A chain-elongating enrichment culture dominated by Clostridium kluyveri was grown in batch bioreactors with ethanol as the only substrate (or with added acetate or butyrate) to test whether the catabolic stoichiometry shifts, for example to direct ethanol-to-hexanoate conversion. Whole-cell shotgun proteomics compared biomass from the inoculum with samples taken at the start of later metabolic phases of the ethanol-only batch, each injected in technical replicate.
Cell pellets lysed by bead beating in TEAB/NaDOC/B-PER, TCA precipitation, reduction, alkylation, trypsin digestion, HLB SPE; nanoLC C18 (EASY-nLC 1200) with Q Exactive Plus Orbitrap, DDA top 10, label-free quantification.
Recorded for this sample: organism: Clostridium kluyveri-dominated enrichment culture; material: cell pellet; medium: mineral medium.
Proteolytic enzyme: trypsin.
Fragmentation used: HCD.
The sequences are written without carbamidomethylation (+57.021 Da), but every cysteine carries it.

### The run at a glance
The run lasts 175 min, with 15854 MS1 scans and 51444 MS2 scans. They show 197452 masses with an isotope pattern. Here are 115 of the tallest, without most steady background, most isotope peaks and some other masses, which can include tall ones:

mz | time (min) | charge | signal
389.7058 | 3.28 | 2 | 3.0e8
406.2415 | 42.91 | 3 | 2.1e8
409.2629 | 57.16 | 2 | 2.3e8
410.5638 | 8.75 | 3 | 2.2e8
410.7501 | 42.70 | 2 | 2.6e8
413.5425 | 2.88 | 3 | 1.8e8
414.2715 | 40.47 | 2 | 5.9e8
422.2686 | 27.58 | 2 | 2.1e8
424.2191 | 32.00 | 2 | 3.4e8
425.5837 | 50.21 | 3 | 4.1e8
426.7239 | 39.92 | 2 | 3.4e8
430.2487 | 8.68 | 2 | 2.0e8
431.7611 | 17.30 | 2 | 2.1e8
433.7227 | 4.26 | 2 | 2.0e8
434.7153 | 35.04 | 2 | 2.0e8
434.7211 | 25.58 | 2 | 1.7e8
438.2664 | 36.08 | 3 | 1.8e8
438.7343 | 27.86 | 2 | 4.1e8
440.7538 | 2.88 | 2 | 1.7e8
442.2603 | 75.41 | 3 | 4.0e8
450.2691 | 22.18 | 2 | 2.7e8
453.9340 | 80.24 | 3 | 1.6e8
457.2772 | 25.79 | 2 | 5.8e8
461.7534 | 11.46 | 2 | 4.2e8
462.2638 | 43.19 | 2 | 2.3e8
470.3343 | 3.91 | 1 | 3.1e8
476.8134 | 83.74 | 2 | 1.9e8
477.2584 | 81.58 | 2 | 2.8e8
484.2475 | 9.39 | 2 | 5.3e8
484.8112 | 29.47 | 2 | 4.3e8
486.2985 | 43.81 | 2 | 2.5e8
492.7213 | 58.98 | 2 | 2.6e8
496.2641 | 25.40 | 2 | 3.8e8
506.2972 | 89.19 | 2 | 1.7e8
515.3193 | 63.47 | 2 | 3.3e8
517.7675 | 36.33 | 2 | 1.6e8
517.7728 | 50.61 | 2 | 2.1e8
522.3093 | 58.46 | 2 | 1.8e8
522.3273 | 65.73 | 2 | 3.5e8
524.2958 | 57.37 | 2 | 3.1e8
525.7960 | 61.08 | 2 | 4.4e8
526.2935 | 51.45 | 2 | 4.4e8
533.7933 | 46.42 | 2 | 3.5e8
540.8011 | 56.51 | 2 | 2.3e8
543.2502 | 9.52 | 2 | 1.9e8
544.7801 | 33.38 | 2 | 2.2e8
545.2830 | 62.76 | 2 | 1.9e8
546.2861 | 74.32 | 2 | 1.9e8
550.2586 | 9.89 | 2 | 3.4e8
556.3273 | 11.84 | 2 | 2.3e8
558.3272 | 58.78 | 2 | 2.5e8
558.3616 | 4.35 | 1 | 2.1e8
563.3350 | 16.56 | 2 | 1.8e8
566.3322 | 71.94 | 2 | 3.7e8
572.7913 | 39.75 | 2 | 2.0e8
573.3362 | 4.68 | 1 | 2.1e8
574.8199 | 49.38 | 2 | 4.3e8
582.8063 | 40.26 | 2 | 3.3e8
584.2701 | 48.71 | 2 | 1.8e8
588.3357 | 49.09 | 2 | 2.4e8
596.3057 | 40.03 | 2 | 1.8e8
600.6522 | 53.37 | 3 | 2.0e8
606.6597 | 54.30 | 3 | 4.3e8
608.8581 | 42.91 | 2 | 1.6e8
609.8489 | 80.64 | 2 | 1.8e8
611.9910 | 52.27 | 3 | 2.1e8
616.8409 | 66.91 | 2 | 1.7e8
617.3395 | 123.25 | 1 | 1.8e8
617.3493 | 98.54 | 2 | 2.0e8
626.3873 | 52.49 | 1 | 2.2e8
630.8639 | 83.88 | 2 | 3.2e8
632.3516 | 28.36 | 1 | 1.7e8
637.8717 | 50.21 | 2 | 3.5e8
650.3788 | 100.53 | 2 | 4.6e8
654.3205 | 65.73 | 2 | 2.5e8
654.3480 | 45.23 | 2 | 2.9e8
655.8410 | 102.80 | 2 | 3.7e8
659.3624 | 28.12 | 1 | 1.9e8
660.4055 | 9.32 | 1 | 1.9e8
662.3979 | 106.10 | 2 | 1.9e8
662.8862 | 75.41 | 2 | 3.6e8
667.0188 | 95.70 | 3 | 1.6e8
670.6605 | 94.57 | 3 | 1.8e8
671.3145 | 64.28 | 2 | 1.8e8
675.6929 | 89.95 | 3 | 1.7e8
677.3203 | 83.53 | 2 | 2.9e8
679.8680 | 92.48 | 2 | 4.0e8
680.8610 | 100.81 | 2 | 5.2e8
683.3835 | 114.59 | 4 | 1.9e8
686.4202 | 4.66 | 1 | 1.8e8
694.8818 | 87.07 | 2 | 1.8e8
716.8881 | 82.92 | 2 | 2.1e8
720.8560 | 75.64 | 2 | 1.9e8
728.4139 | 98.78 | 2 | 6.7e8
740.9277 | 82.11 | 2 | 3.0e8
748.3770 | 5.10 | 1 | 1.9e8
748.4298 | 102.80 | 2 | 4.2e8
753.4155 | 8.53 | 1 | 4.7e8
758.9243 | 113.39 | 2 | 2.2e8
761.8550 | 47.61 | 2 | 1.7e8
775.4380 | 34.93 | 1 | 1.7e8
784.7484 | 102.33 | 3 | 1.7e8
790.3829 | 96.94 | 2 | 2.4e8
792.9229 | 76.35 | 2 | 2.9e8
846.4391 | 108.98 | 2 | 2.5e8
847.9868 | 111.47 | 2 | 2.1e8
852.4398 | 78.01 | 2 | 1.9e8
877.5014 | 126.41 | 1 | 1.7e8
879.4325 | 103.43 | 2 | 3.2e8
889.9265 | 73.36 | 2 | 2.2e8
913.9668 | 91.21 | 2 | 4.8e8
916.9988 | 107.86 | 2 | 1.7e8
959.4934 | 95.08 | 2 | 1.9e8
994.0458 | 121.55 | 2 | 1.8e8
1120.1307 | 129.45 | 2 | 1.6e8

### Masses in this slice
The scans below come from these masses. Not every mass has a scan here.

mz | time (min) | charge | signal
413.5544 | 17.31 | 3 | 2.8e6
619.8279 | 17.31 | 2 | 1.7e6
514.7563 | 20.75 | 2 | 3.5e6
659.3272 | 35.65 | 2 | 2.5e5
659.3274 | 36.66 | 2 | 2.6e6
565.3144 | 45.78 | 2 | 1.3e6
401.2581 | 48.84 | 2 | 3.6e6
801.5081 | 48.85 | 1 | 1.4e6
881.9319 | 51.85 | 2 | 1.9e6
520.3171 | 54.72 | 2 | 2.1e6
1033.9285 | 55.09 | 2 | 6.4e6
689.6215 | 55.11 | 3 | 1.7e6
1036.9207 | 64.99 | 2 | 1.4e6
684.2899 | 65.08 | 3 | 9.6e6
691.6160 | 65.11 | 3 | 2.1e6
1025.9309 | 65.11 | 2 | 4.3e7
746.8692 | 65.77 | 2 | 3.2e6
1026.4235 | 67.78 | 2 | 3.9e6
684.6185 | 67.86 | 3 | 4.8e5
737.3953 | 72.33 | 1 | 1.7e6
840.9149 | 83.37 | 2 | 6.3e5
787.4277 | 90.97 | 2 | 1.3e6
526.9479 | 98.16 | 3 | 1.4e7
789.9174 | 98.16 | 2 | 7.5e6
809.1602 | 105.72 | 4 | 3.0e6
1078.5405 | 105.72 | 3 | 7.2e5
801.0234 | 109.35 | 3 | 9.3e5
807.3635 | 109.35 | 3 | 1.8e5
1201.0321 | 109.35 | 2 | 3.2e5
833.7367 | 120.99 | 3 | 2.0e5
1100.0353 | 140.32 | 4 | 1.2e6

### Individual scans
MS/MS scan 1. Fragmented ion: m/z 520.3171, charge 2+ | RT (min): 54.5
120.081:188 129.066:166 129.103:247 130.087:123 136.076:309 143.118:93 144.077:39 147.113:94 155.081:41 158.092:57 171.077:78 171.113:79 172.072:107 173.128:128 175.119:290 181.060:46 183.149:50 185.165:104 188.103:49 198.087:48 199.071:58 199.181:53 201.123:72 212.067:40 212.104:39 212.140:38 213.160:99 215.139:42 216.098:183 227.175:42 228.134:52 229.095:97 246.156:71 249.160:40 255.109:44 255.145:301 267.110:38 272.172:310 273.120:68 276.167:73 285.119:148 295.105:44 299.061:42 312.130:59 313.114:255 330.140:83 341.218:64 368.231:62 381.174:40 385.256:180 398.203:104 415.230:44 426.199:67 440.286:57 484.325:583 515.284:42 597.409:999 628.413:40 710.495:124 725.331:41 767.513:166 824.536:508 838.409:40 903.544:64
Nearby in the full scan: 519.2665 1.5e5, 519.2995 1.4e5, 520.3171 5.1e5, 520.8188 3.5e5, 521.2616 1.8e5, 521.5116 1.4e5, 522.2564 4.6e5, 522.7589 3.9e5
Peptide: TNGGIIVIPR - 0.99
Ion assignments:
597.409	y5
484.325	y4
824.536	y8
272.172	y2
255.145	y2-17
175.119	y1
313.114	b4-17
216.098	b2
385.256	y3
767.513	y7
710.495	y6
172.072	NG internal
185.165	IV-28 internal
213.160	IV internal
229.095	NGG internal
143.118	GI-28 internal
330.140	b4
171.113	GI internal
273.120	b3
426.199	b5-17
341.218	GGII internal
368.231	y3-17
312.130	b4-18
199.071	b2-17
158.092	y1-17
199.181	II-28 internal
228.134	GGI internal
188.103	a2
198.087	b2-18
255.109	b3-18
227.175	II internal
144.077	NG-28 internal

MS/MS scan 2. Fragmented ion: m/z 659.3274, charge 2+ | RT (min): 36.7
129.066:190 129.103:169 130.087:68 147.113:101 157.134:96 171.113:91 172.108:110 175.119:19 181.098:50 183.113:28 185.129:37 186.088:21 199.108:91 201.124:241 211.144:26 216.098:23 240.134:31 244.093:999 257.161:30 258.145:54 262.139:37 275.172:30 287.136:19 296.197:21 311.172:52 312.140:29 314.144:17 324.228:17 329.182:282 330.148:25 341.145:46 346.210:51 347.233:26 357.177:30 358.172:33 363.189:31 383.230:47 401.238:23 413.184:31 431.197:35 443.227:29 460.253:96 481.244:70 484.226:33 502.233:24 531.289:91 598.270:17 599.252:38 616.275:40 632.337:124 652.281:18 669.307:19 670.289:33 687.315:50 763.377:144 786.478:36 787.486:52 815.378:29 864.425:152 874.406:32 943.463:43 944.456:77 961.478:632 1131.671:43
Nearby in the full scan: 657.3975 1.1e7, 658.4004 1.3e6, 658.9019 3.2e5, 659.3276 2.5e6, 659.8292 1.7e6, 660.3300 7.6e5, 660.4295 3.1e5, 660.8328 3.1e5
Peptide: AGDIPTMTANAQK - 0.99
Ion assignments:
244.093	b3
961.478	y9
329.182	y3-17
129.066	b2
129.103	y1-18
864.425	y8
763.377	y7
632.337	y6
147.113	y1
460.253	y4
171.113	PT-28 internal
531.289	y5
199.108	PT internal
944.456	y9-17
481.244	y9(2+)
130.087	y1-17
258.145	y2-17
346.210	y3
181.098	PT-18 internal
943.463	y9-18
616.275	PTMTAN internal
431.197	PTMT internal
358.172	TANA internal
275.172	y2
357.177	b4
257.161	y2-18
312.140	PTM-18 internal
443.227	y4-17
211.144	IP internal
330.148	PTM internal
502.233	PTMTA internal
216.098	a3
186.088	AN internal
287.136	TAN internal
314.144	NAQ internal

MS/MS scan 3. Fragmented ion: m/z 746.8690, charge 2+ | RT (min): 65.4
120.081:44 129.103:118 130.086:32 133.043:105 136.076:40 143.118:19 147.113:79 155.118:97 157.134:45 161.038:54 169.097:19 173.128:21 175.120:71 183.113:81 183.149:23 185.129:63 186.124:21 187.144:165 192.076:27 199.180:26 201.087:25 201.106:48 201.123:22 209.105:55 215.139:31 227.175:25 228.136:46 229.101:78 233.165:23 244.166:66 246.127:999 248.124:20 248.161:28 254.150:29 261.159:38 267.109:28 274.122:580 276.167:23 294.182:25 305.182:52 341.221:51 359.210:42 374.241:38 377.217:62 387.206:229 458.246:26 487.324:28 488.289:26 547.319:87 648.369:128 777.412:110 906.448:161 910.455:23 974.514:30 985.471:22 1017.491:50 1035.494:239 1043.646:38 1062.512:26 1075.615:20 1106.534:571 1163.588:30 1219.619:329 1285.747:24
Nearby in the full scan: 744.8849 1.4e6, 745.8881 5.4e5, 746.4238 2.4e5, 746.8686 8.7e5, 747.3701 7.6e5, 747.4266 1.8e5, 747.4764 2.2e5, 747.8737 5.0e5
Peptide: CLIAEEETGLTTR - 0.99
Ion assignments:
246.127	a2
274.122	b2
1106.534	y10
1219.619	y11
1035.494	y9
387.206	b3
187.144	LT-28 internal
906.448	y8
648.369	y6
777.412	y7
133.043	a1
547.319	y5
175.120	y1
185.129	IA internal
377.217	y3
1017.491	y9-18
157.134	IA-28 internal
359.210	a3
215.139	LT internal
458.246	b4
199.180	LI-28 internal
201.087	AE internal
227.175	LI internal
276.167	y2

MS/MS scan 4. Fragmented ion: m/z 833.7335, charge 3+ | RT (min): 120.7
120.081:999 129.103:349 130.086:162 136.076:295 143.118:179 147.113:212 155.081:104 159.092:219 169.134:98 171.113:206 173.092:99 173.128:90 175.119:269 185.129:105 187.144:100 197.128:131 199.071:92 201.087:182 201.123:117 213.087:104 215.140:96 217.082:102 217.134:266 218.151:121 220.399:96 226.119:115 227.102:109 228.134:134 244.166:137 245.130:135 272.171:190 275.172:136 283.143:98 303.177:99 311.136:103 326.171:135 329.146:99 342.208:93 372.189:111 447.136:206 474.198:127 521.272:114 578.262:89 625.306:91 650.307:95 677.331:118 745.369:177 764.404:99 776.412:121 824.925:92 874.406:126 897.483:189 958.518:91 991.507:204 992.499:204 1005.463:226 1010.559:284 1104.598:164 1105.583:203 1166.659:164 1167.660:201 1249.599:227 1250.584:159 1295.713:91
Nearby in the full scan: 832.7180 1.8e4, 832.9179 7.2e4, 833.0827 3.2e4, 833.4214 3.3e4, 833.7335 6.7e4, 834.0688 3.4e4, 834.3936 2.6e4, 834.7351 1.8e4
Peptide: AGDGVVLASDAFFPFNDVVCEAAK - 0.90
Ion assignments:
120.081	immonium F
129.103	y1-18
1249.599	y11
1005.463	y9
147.113	y1
130.086	y1-17
1250.584	b13
474.198	PFND internal
874.406	y8-17
776.412	y7
218.151	y2
677.331	y6
201.123	y2-17
329.146	NDV internal
625.306	y11(2+)
578.262	y5

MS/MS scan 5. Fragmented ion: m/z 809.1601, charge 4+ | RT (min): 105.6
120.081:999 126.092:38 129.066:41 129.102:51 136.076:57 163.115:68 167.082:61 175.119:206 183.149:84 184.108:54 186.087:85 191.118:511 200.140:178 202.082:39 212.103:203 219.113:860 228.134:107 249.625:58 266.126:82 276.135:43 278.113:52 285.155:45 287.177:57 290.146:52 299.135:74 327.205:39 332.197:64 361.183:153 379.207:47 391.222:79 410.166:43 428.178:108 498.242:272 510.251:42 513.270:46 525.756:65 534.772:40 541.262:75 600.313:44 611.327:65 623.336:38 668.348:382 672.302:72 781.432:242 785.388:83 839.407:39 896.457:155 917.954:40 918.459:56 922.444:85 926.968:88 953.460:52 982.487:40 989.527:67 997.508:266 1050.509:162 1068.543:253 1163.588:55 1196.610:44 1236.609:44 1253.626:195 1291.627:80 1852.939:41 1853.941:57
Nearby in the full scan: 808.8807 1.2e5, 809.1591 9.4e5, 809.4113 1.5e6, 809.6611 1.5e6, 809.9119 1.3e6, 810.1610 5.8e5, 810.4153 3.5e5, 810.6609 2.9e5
Peptide: FALPNSEIMIHQPLGGFQGQATDIGIHADR - 0.99
Ion assignments:
120.081	immonium F
219.113	b2
191.118	a2
668.348	y6
498.242	y4
997.508	y9
1068.543	y10
781.432	y7
175.119	y1
212.103	PN internal
1253.626	b11
896.457	y8
361.183	y3
428.178	PNSE internal
228.134	LGG internal
926.968	b17(2+)
186.087	QG internal
266.126	HQ internal
391.222	y7(2+)
541.262	PNSEI internal
299.135	PNS internal
672.302	PNSEIM internal
611.327	y5
332.197	b3
249.625	y4(2+)
1853.941	b17 M+1
918.459	b17-17(2+)
184.108	PN-28 internal
290.146	y2
379.207	IHQ internal
600.313	PLGGFQ internal
1236.609	b11-17
1196.610	y11
276.135	FQ internal
510.251	y14(3+)
1852.939	b17
534.772	y10(2+)
982.487	b18-17(2+)
202.082	NS internal

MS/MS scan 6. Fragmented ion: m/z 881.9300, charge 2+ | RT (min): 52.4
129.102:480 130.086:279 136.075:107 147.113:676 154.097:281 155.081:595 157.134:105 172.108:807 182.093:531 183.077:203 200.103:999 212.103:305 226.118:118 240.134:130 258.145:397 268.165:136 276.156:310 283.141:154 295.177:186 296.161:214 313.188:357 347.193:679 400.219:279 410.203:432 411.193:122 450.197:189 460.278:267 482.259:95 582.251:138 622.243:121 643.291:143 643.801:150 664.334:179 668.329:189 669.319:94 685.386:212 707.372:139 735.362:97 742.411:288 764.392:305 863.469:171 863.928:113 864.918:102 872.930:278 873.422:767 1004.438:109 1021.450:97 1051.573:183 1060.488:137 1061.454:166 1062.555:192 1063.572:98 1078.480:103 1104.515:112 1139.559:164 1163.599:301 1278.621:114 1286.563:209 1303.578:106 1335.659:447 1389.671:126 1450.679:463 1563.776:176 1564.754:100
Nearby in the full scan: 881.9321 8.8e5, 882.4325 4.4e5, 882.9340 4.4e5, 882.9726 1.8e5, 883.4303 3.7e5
Peptide: none found

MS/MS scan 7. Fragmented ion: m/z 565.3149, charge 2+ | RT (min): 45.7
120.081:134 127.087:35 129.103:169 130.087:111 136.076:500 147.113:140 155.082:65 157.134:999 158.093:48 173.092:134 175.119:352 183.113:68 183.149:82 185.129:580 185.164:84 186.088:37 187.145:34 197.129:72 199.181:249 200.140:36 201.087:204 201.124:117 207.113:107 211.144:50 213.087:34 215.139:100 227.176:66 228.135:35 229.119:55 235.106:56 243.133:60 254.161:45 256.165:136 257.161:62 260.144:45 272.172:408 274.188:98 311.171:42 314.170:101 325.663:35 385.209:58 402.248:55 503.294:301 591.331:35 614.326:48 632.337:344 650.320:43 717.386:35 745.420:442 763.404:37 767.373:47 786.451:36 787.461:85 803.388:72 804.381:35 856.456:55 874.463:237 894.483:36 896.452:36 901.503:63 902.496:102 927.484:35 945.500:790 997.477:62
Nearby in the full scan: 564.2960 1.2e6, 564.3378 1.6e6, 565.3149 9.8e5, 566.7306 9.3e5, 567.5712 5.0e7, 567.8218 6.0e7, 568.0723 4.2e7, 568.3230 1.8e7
Peptide: AIAELETQVR - 0.99
Ion assignments:
157.134	a2
945.500	y8
185.129	b2
745.420	y6
175.119	y1
632.337	y5
503.294	y4
874.463	y7
201.087	AE internal
256.165	b3
173.092	AE-28 internal
314.170	IAE internal
215.139	EL-28 internal
274.188	y2
257.161	y2-17
243.133	EL internal
385.209	b4
402.248	y3
158.093	y1-17
614.326	y5-18
200.140	QV-28 internal
927.484	y8-18
228.135	QV internal

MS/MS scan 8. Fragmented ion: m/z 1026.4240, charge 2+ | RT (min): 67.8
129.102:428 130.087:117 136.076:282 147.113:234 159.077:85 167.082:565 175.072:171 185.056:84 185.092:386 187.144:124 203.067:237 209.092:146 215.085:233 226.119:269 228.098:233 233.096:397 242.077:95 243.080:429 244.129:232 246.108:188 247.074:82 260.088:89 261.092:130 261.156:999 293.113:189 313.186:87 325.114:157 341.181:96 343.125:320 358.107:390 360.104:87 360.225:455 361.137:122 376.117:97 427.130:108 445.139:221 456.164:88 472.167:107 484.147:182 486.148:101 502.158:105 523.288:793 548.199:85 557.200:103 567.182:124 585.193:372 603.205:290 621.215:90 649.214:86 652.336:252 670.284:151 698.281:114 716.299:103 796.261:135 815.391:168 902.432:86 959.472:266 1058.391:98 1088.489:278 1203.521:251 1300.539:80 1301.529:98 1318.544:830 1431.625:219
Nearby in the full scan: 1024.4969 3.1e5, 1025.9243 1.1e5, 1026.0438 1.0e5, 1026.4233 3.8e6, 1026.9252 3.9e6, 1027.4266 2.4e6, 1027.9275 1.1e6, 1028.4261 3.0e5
Peptide: EMDSGTLN[+0.9840]DEGSYEYVNK - 0.99
Ion assignments:
261.156	y2
1318.544	y11
523.288	y4
360.225	y3
243.080	b2-18
129.102	y1-18
233.096	a2
358.107	b3-18
603.205	b6-18
136.076	immonium Y
1088.489	y9
652.336	y5
1203.521	y10
203.067	DS internal
147.113	y1
228.098	SGT-18 internal
244.129	y2-17
445.139	b4-18
1431.625	y12
293.113	YE internal
246.108	SGT internal
175.072	DS-28 internal
815.391	y6
261.092	b2
361.137	DSGT internal
130.087	y1-17
502.158	b5-18
716.299	b7-18
1301.529	y11-17
376.117	b3
242.077	DSG-18 internal
621.215	b6
260.088	DSG internal
360.104	N[+0.9840]DE internal
902.432	y7
159.077	GT internal
185.056	DS-18 internal
247.074	MD internal
1300.539	y11-18

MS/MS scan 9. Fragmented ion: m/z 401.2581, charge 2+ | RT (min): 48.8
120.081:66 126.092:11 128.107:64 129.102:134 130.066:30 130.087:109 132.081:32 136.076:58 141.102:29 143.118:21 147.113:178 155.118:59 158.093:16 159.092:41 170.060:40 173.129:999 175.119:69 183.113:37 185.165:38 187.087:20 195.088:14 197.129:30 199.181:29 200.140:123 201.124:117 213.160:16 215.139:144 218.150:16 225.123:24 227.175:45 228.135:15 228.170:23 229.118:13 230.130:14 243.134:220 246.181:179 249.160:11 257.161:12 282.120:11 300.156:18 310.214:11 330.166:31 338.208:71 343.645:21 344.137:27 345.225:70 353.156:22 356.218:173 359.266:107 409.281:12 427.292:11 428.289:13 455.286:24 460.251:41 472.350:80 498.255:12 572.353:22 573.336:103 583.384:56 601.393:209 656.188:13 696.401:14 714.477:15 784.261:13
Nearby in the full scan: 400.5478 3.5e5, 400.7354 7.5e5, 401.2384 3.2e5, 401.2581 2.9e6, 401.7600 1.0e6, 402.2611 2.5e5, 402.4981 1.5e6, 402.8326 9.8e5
Peptide: SLEILVK - 0.99
Ion assignments:
173.129	a2
243.134	LE internal
601.393	y5
246.181	y2
147.113	y1
356.218	LEI internal
215.139	LE-28 internal
129.102	y1-18
201.124	b2
130.087	y1-17
359.266	y3
472.350	y4
338.208	LEI-18 internal
583.384	y5-18
227.175	IL internal
185.165	LV-28 internal
183.113	b2-18
330.166	b3
199.181	IL-28 internal
455.286	EILV internal
225.123	LE-18 internal
228.170	y2-18
213.160	LV internal
714.477	y6

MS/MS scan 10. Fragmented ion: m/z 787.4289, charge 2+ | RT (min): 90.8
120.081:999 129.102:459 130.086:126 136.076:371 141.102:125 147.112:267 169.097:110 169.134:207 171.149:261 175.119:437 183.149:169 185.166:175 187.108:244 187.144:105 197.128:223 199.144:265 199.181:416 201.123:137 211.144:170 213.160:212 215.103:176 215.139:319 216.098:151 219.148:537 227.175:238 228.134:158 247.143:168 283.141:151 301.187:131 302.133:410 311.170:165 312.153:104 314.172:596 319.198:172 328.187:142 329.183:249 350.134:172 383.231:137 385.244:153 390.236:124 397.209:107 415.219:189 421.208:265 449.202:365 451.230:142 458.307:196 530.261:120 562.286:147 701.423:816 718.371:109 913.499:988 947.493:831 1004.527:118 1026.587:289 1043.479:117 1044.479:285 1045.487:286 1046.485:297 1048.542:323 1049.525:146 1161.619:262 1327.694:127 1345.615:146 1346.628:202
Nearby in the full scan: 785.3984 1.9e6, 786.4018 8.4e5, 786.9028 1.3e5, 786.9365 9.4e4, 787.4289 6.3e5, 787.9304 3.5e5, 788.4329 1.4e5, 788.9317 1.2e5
Peptide: unknown

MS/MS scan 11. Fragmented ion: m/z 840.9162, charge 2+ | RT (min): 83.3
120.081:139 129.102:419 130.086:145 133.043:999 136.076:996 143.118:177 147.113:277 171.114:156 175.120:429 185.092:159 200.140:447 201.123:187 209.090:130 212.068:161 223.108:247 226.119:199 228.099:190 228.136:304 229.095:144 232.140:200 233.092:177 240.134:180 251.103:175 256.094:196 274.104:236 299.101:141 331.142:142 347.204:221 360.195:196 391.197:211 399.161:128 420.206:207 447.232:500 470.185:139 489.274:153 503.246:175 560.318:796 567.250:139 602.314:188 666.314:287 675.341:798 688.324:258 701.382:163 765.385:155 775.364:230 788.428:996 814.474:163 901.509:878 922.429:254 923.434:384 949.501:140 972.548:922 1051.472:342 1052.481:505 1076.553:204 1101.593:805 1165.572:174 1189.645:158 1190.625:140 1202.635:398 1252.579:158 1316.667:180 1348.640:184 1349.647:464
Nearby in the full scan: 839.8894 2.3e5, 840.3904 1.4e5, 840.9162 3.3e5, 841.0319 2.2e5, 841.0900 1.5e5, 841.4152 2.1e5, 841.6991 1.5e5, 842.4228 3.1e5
Peptide: YSNNTEALLDLSQGR - 0.99
Ion assignments:
788.428	y7
136.076	immonium Y
972.548	y9
901.509	y8
1101.593	y10
675.341	y6
560.318	y5
447.232	y4
175.120	y1
1202.635	y11
223.108	a2
232.140	y2
360.195	y3
201.123	LS internal
1316.667	y12
233.092	b2-18
251.103	b2
229.095	NN internal
Likely also present: GLCPSIEFSPEDATR (2+), giving b2 171.114, b3 331.142, y3 347.204, y6 688.324, y7 775.364, y8 922.429, y9 1051.472, y12 1348.640

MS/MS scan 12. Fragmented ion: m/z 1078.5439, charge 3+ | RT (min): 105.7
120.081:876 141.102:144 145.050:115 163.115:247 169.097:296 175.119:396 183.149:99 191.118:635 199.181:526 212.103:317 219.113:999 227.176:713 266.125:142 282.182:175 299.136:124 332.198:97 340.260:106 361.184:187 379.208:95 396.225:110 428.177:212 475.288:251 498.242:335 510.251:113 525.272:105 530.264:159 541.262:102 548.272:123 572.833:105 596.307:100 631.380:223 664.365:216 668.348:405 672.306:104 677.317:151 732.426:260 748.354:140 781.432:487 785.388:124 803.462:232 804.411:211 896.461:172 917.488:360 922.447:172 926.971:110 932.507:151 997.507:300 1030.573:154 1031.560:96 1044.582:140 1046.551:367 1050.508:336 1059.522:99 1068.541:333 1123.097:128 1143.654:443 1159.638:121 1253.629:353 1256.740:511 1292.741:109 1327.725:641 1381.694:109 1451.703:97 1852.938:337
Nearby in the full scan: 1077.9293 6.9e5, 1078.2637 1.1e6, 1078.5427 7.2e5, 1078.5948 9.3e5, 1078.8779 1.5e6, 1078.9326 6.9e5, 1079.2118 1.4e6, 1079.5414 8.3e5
The same neutral mass as scan 5, at another charge and at about the same time. Shared peaks include that scan's y1, y3, y4, y6, y7, y8, y9 and y10.
Peptide: FALPNSEIMIHQPLGGFQGQATDIGIHADR - 0.90
Ion assignments:
219.113	b2
120.081	immonium F
191.118	a2
781.432	y7
668.348	y6
175.119	y1
1253.629	b11
1852.938	b17
498.242	y4
1068.541	y10
212.103	PN internal
997.507	y9
428.177	PNSE internal
361.184	y3
282.182	ALP internal
896.461	y8
266.125	HQ internal
299.136	PNS internal
510.251	MIHQ internal
926.971	b17(2+)
396.225	ALPN internal
1381.694	b12
672.306	PNSEIM internal
541.262	PNSEI internal
1059.522	y20(2+)
1451.703	y27(2+)
332.198	b3
379.208	IHQ internal

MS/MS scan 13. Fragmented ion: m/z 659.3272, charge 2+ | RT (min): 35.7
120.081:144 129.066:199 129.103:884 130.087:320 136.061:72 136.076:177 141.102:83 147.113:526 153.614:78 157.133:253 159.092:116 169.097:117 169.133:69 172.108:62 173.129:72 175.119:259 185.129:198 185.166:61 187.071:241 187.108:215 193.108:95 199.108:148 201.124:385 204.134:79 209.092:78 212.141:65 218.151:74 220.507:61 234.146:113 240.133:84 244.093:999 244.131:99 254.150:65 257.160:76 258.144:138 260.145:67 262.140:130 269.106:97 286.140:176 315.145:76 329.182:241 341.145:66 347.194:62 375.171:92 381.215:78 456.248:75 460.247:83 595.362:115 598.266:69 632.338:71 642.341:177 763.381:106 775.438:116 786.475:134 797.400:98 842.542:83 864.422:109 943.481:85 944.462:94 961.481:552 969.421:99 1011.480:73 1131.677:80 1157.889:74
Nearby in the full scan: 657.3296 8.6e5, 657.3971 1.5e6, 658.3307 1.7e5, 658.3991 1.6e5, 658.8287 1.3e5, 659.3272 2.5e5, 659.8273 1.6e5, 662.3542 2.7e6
The same precursor as scan 2. Recurring here: that scan's b2, b3, y1, y4, y6, y7, y8 and y9.
Peptide: AGDIPTMTANAQK - 0.99
Ion assignments:
244.093	b3
129.103	y1-18
961.481	y9
147.113	y1
130.087	y1-17
329.182	y3-17
129.066	b2
286.140	GDI internal
258.144	y2-17
864.422	y8
763.381	y7
944.462	y9-17
943.481	y9-18
460.247	y4
257.160	y2-18
632.338	y6

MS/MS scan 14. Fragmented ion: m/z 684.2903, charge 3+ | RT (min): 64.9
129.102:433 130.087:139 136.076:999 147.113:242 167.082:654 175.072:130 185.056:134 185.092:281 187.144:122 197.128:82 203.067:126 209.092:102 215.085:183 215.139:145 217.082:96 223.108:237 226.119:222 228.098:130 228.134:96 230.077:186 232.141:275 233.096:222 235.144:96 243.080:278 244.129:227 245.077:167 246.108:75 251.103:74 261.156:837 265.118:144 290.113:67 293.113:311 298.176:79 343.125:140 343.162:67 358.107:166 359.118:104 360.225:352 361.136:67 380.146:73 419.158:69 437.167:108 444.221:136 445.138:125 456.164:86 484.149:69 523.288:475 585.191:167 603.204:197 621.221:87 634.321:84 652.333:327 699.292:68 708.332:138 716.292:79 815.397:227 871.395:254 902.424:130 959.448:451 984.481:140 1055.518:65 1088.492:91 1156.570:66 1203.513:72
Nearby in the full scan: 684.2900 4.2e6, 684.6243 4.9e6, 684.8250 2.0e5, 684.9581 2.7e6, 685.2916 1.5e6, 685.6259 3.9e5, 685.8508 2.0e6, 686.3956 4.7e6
Compared with scan 8, this peptide measures about 0.98 Da lighter. Shared peaks include that scan's y2, y3, y4, y5, y6, y7, y9 and y10.
Peptide: EMDSGTLNDEGSYEYVNK - 0.99
Ion assignments:
136.076	immonium Y
261.156	y2
523.288	y4
959.448	y8
129.102	y1-18
360.225	y3
652.333	y5
293.113	YE internal
243.080	b2-18
147.113	y1
223.108	SY-28 internal
244.129	y2-17
815.397	y6
233.096	a2
603.204	b6-18
230.077	ND internal
245.077	DE internal
358.107	b3-18
215.139	TL internal
265.118	YE-28 internal
130.087	y1-17
185.056	DS-18 internal
902.424	y7
228.098	SGT-18 internal
175.072	DS-28 internal
203.067	DS internal
445.138	b4-18
187.144	TL-28 internal
437.167	EGSY internal
359.118	NDE internal
228.134	LN internal
217.082	DE-28 internal
1088.492	y9
621.221	b6
634.321	y5-18
197.128	TL-18 internal
716.292	b7-18
246.108	SGT internal
251.103	SY internal
380.146	SYE internal
1203.513	y10
343.162	LND internal
361.136	DSGT internal

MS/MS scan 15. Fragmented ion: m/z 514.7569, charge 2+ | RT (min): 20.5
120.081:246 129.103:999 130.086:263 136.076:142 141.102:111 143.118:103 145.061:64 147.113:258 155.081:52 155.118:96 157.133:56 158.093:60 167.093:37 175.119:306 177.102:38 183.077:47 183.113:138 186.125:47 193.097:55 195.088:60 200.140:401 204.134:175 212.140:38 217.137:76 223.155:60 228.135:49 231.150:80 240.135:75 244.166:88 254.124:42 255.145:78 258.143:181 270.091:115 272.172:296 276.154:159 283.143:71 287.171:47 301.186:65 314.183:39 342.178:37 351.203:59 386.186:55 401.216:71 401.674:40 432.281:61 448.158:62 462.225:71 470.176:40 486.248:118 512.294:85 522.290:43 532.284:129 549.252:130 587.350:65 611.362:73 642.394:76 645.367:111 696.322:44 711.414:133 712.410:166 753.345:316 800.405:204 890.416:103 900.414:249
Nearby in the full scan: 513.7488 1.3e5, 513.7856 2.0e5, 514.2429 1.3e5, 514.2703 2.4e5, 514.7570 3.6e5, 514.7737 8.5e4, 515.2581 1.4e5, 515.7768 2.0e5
Peptide: KFGFSGEEK - 0.99
Ion assignments:
129.103	y1-18
753.345	b7
130.086	y1-17
147.113	y1
900.414	y8
120.081	immonium F
258.143	y2-18
276.154	y2
549.252	y5
462.225	y4
696.322	y6

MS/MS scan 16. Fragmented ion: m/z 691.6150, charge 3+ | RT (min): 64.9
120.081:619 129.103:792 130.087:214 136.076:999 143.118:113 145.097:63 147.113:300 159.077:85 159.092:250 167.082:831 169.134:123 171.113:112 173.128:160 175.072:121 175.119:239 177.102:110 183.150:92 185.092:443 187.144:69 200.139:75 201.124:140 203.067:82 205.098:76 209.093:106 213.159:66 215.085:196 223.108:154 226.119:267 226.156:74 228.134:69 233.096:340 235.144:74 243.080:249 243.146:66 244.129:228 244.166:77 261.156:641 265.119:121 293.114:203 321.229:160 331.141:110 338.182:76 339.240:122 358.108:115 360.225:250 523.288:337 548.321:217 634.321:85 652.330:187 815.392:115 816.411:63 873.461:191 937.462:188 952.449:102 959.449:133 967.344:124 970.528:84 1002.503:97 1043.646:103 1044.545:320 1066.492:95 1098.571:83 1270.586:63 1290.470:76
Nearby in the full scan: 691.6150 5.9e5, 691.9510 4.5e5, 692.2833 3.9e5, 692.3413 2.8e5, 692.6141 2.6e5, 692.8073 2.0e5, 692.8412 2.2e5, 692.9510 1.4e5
Peptide: EMDSGTLNDEGSYEYVNK with a sodium ion in place of a proton (+21.982 Da) (unlocalised) - 0.40
Ion assignments:
136.076	immonium Y
129.103	y1-18
261.156	y2
233.096	a2
523.288	y4
147.113	y1
360.225	y3
243.080	b2-18
244.129	y2-17
130.087	y1-17
652.330	y5
959.449	y8
967.344	b9-18
815.392	y6
358.108	b3-18
634.321	y5-18
243.146	y2-18

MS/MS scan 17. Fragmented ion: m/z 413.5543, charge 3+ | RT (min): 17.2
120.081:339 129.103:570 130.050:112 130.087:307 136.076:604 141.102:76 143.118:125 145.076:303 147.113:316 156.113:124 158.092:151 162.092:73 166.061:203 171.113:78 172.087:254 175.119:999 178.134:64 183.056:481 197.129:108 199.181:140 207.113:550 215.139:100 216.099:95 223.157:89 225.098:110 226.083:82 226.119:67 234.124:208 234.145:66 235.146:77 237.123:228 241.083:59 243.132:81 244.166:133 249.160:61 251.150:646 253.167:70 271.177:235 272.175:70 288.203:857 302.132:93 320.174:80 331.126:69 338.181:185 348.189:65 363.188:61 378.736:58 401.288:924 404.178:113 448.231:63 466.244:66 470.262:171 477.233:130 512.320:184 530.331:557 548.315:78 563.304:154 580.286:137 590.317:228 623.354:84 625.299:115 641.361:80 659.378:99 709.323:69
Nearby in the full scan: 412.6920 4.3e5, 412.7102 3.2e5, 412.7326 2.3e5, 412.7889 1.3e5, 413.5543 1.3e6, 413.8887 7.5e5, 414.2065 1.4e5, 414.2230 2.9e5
Peptide: IHSQNEEIIR - 0.99
Ion assignments:
175.119	y1
401.288	y3
288.203	y2
251.150	b2
530.331	y4
271.177	y2-17
338.181	b3
512.320	y4-18
158.092	y1-17
580.286	b5
225.098	HS internal
215.139	EI-28 internal
659.378	y5
216.099	SQ internal
223.157	a2
243.132	EI internal
320.174	b3-18
641.361	y5-18
709.323	b6
466.244	b4
448.231	b4-18

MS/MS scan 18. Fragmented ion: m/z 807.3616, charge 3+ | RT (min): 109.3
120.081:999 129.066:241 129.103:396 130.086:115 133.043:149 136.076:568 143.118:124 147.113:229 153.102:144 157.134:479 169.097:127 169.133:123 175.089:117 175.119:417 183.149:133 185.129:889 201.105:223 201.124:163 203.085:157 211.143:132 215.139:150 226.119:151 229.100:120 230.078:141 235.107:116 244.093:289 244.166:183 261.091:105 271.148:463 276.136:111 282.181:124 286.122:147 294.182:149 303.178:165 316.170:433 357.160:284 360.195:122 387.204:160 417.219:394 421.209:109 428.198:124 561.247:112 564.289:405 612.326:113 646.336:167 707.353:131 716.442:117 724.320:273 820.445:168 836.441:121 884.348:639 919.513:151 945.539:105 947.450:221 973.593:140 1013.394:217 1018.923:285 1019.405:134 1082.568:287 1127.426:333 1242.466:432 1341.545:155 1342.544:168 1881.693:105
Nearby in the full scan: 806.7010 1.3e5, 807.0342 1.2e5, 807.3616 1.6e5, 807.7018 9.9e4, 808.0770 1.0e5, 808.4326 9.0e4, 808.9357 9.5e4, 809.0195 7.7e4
Peptide: IAMAPM[+15.9949]GAFGLVDNECCFNQR as its M+3 isotope - 0.98
Ion assignments:
120.081	immonium F
185.129	b2
884.348	y6
157.134	a2
316.170	b3
1242.466	y9
175.119	y1
564.289	y4
417.219	y3
1127.426	y8
244.093	NE internal
724.320	y5
129.066	GA internal
1013.394	y7
1342.544	y10 M+1
303.178	y2
387.204	b4
203.085	AM internal
1341.545	y10
133.043	immonium C(cam)
230.078	DN internal
169.097	AP internal
175.089	AM-28 internal
276.136	GAF internal

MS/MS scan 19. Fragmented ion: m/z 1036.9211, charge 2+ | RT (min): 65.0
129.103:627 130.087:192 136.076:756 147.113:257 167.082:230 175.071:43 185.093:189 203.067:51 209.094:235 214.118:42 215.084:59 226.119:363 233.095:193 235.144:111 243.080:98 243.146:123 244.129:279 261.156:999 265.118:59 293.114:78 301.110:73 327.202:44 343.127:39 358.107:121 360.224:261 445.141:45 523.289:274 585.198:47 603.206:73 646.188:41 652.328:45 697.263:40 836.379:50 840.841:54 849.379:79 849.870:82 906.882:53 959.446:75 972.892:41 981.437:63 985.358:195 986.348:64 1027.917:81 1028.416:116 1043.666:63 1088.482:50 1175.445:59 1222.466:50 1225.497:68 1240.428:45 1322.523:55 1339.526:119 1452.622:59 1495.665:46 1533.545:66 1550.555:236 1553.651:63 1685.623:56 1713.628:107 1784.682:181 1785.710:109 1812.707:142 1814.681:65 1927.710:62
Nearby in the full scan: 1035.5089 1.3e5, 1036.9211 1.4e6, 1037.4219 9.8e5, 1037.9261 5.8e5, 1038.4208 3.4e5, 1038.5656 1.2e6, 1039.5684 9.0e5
Relative to scan 14, this peptide measures about 21.98 Da heavier. Shared peaks include that scan's y1, y2, y3, y4, y5, y8 and y9. Shifted by that mass: scan 14's y10 to 1225.497.
Peptide: EMDSGTLNDEGSYEYVNK, carrying a sodium ion in place of a proton (+21.982 Da) at an undetermined site - 0.90
Ion assignments:
261.156	y2
136.076	immonium Y
129.103	y1-18
244.129	y2-17
523.289	y4
360.224	y3
147.113	y1
1550.555	b14
985.358	b9
233.095	a2
130.087	y1-17
1784.682	a16
1812.707	b16
243.146	y2-18
358.107	b3-18
1339.526	y11
1028.416	prec-17(2+)
1713.628	b15
243.080	b2-18
1027.917	prec-18(2+)
849.379	y15(2+)
293.114	YE internal
959.446	y8
603.206	b6-18
1225.497	y10
1533.545	b14-17
1553.651	y13
265.118	YE-28 internal
1452.622	y12
1685.623	a15
1322.523	y11-17
840.841	y15-17(2+)
906.882	y16(2+)
203.067	DS internal
1088.482	y9
652.328	y5
1240.428	b12-18
445.141	b4-18
175.071	DS-28 internal
214.118	VN internal

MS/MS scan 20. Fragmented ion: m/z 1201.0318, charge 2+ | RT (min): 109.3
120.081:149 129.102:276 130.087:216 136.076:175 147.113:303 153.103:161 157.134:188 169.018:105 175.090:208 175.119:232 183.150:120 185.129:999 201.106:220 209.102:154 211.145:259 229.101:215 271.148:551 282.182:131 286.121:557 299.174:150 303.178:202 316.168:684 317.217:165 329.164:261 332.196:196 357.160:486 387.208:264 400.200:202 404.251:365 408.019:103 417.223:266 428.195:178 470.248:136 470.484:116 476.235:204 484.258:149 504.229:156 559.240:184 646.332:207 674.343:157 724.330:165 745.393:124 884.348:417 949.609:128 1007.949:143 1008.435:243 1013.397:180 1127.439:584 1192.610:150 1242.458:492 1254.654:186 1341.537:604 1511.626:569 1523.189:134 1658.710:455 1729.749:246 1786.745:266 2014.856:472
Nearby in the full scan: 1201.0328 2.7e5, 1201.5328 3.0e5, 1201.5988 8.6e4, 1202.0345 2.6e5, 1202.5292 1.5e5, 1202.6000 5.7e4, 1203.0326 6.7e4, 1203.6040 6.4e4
Peptide: IAMAPMGAFGLVDNECCFNQR - 0.99
Ion assignments:
185.129	b2
316.168	b3
1341.537	y10
1127.439	y8
1511.626	y12
286.121	PMG internal
1242.458	y9
357.160	APMG internal
2014.856	y17
1658.710	y13
884.348	y6
417.223	y3
1786.745	y15
387.208	b4
1729.749	y14
175.119	y1
201.106	PM-28 internal
229.101	PM internal
400.200	y3-17
303.178	y2
157.134	a2
1013.397	y7
724.330	y5
504.229	PMGAF internal
120.081	immonium F
484.258	b5
1007.949	y17(2+)

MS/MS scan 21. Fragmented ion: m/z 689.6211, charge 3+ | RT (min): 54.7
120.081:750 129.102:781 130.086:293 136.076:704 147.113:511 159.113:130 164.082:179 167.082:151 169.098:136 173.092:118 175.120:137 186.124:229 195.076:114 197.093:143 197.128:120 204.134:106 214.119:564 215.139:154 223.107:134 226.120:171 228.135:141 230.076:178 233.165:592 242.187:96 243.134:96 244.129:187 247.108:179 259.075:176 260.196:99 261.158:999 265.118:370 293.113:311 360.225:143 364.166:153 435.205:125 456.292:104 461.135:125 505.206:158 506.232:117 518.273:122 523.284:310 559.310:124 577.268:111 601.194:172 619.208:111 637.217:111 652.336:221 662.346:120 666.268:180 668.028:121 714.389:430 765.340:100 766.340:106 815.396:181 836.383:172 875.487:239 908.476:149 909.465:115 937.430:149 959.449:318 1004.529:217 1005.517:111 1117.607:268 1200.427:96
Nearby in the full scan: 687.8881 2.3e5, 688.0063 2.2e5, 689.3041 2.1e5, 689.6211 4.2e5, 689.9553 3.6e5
Relative to scan 14, the neutral mass is about 15.99 Da heavier. The peaks in common include that scan's y1, y2, y3, y4, y5, y6 and y8. Shifted by that mass: that scan's b6 to 637.217.
Peptide: EM[+15.9949]DSGTLNDEGSYEYVNK - 0.99
Ion assignments:
261.158	y2
129.102	y1-18
136.076	immonium Y
147.113	y1
959.449	y8
523.284	y4
130.086	y1-17
652.336	y5
244.129	y2-17
815.396	y6
259.075	b2-18
360.225	y3
461.135	b4-18
619.208	b6-18
637.217	b6
766.340	y13(2+)

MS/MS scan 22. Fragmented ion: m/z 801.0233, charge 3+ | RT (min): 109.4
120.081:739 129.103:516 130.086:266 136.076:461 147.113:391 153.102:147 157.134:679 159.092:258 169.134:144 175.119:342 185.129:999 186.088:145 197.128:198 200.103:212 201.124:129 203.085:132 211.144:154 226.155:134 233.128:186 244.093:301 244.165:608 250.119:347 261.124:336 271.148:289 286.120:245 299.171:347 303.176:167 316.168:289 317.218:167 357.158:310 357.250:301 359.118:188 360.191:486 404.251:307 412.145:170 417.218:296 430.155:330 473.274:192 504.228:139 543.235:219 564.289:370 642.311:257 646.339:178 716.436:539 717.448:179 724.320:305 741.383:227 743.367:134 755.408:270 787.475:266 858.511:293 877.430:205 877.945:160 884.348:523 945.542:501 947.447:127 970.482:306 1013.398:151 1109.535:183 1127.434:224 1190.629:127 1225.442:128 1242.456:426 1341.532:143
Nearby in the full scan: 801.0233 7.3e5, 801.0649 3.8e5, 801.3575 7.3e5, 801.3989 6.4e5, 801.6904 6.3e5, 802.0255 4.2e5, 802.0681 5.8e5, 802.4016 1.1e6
Same neutral mass as scan 20, at another charge and at about the same time. Shared peaks include that scan's y2, y3, y5, y6, y7, y8, y9 and y10.
Peptide: IAMAPMGAFGLVDNECCFNQR - 0.99
Ion assignments:
185.129	b2
120.081	immonium F
157.134	a2
884.348	y6
1242.456	y9
564.289	y4
175.119	y1
357.158	APMG internal
724.320	y5
417.218	y3
316.168	b3
286.120	PMG internal
1127.434	y8
359.118	DNE internal
303.176	y2
1013.398	y7
1341.532	y10
504.228	PMGAF internal
743.367	b8
1225.442	y9-17
947.447	b10

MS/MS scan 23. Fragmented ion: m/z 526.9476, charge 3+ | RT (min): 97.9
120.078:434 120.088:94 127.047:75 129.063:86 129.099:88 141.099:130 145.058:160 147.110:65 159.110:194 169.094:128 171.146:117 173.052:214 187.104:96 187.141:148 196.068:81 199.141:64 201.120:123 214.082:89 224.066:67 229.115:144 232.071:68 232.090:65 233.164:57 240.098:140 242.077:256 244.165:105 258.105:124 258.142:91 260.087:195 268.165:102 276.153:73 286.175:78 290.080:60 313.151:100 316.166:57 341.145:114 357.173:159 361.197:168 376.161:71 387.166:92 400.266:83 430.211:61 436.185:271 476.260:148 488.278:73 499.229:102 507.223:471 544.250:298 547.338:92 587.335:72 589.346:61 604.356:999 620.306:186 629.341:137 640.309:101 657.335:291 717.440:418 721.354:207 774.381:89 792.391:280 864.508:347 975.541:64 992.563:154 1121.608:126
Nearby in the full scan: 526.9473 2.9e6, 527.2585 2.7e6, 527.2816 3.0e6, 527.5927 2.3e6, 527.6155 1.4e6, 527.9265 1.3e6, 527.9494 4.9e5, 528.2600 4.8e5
Peptide: DGSVVEQFIGFRPK - 0.99
Ion assignments:
604.356	y5
717.440	y6
864.508	y7
242.077	b3-18
260.087	b3
361.197	GFR internal
992.563	y8
1121.608	y9
341.145	b4-18
244.165	y2
268.165	SVV-18 internal
547.338	y4
400.266	y3
286.175	SVV internal
488.278	y8-17(2+)
232.090	a3
975.541	y8-17

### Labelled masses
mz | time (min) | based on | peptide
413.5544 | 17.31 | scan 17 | IHSQNEEIIR
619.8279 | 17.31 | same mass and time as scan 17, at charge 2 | IHSQNEEIIR
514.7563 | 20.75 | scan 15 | KFGFSGEEK
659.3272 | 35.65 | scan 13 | AGDIPTMTANAQK
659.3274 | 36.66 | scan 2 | AGDIPTMTANAQK
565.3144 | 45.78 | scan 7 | AIAELETQVR
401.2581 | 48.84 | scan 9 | SLEILVK
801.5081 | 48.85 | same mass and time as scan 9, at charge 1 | SLEILVK
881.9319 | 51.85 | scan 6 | not assigned
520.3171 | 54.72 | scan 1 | TNGGIIVIPR
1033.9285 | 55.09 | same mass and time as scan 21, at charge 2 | EM[+15.9949]DSGTLNDEGSYEYVNK
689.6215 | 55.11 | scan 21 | EM[+15.9949]DSGTLNDEGSYEYVNK
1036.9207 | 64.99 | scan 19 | EMDSGTLNDEGSYEYVNK + a sodium ion in place of a proton (+21.982 Da) (site open)
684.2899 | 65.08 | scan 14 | EMDSGTLNDEGSYEYVNK
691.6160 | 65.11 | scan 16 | EMDSGTLNDEGSYEYVNK + a sodium ion in place of a proton (+21.982 Da) (site open) (only a guess)
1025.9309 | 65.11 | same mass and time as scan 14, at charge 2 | EMDSGTLNDEGSYEYVNK
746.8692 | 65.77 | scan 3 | CLIAEEETGLTTR
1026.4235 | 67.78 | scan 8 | EMDSGTLN[+0.9840]DEGSYEYVNK
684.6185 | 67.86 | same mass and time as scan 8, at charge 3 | EMDSGTLN[+0.9840]DEGSYEYVNK
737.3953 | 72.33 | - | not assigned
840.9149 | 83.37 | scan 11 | YSNNTEALLDLSQGR
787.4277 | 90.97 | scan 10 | not assigned
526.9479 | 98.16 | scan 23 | DGSVVEQFIGFRPK
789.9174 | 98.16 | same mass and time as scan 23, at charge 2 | DGSVVEQFIGFRPK
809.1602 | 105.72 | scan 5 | FALPNSEIMIHQPLGGFQGQATDIGIHADR
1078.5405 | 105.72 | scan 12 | FALPNSEIMIHQPLGGFQGQATDIGIHADR
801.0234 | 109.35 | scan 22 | IAMAPMGAFGLVDNECCFNQR
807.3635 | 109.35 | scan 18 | IAMAPM[+15.9949]GAFGLVDNECCFNQR as its M+3 isotope
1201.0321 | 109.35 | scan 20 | IAMAPMGAFGLVDNECCFNQR
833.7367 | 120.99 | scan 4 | AGDGVVLASDAFFPFNDVVCEAAK
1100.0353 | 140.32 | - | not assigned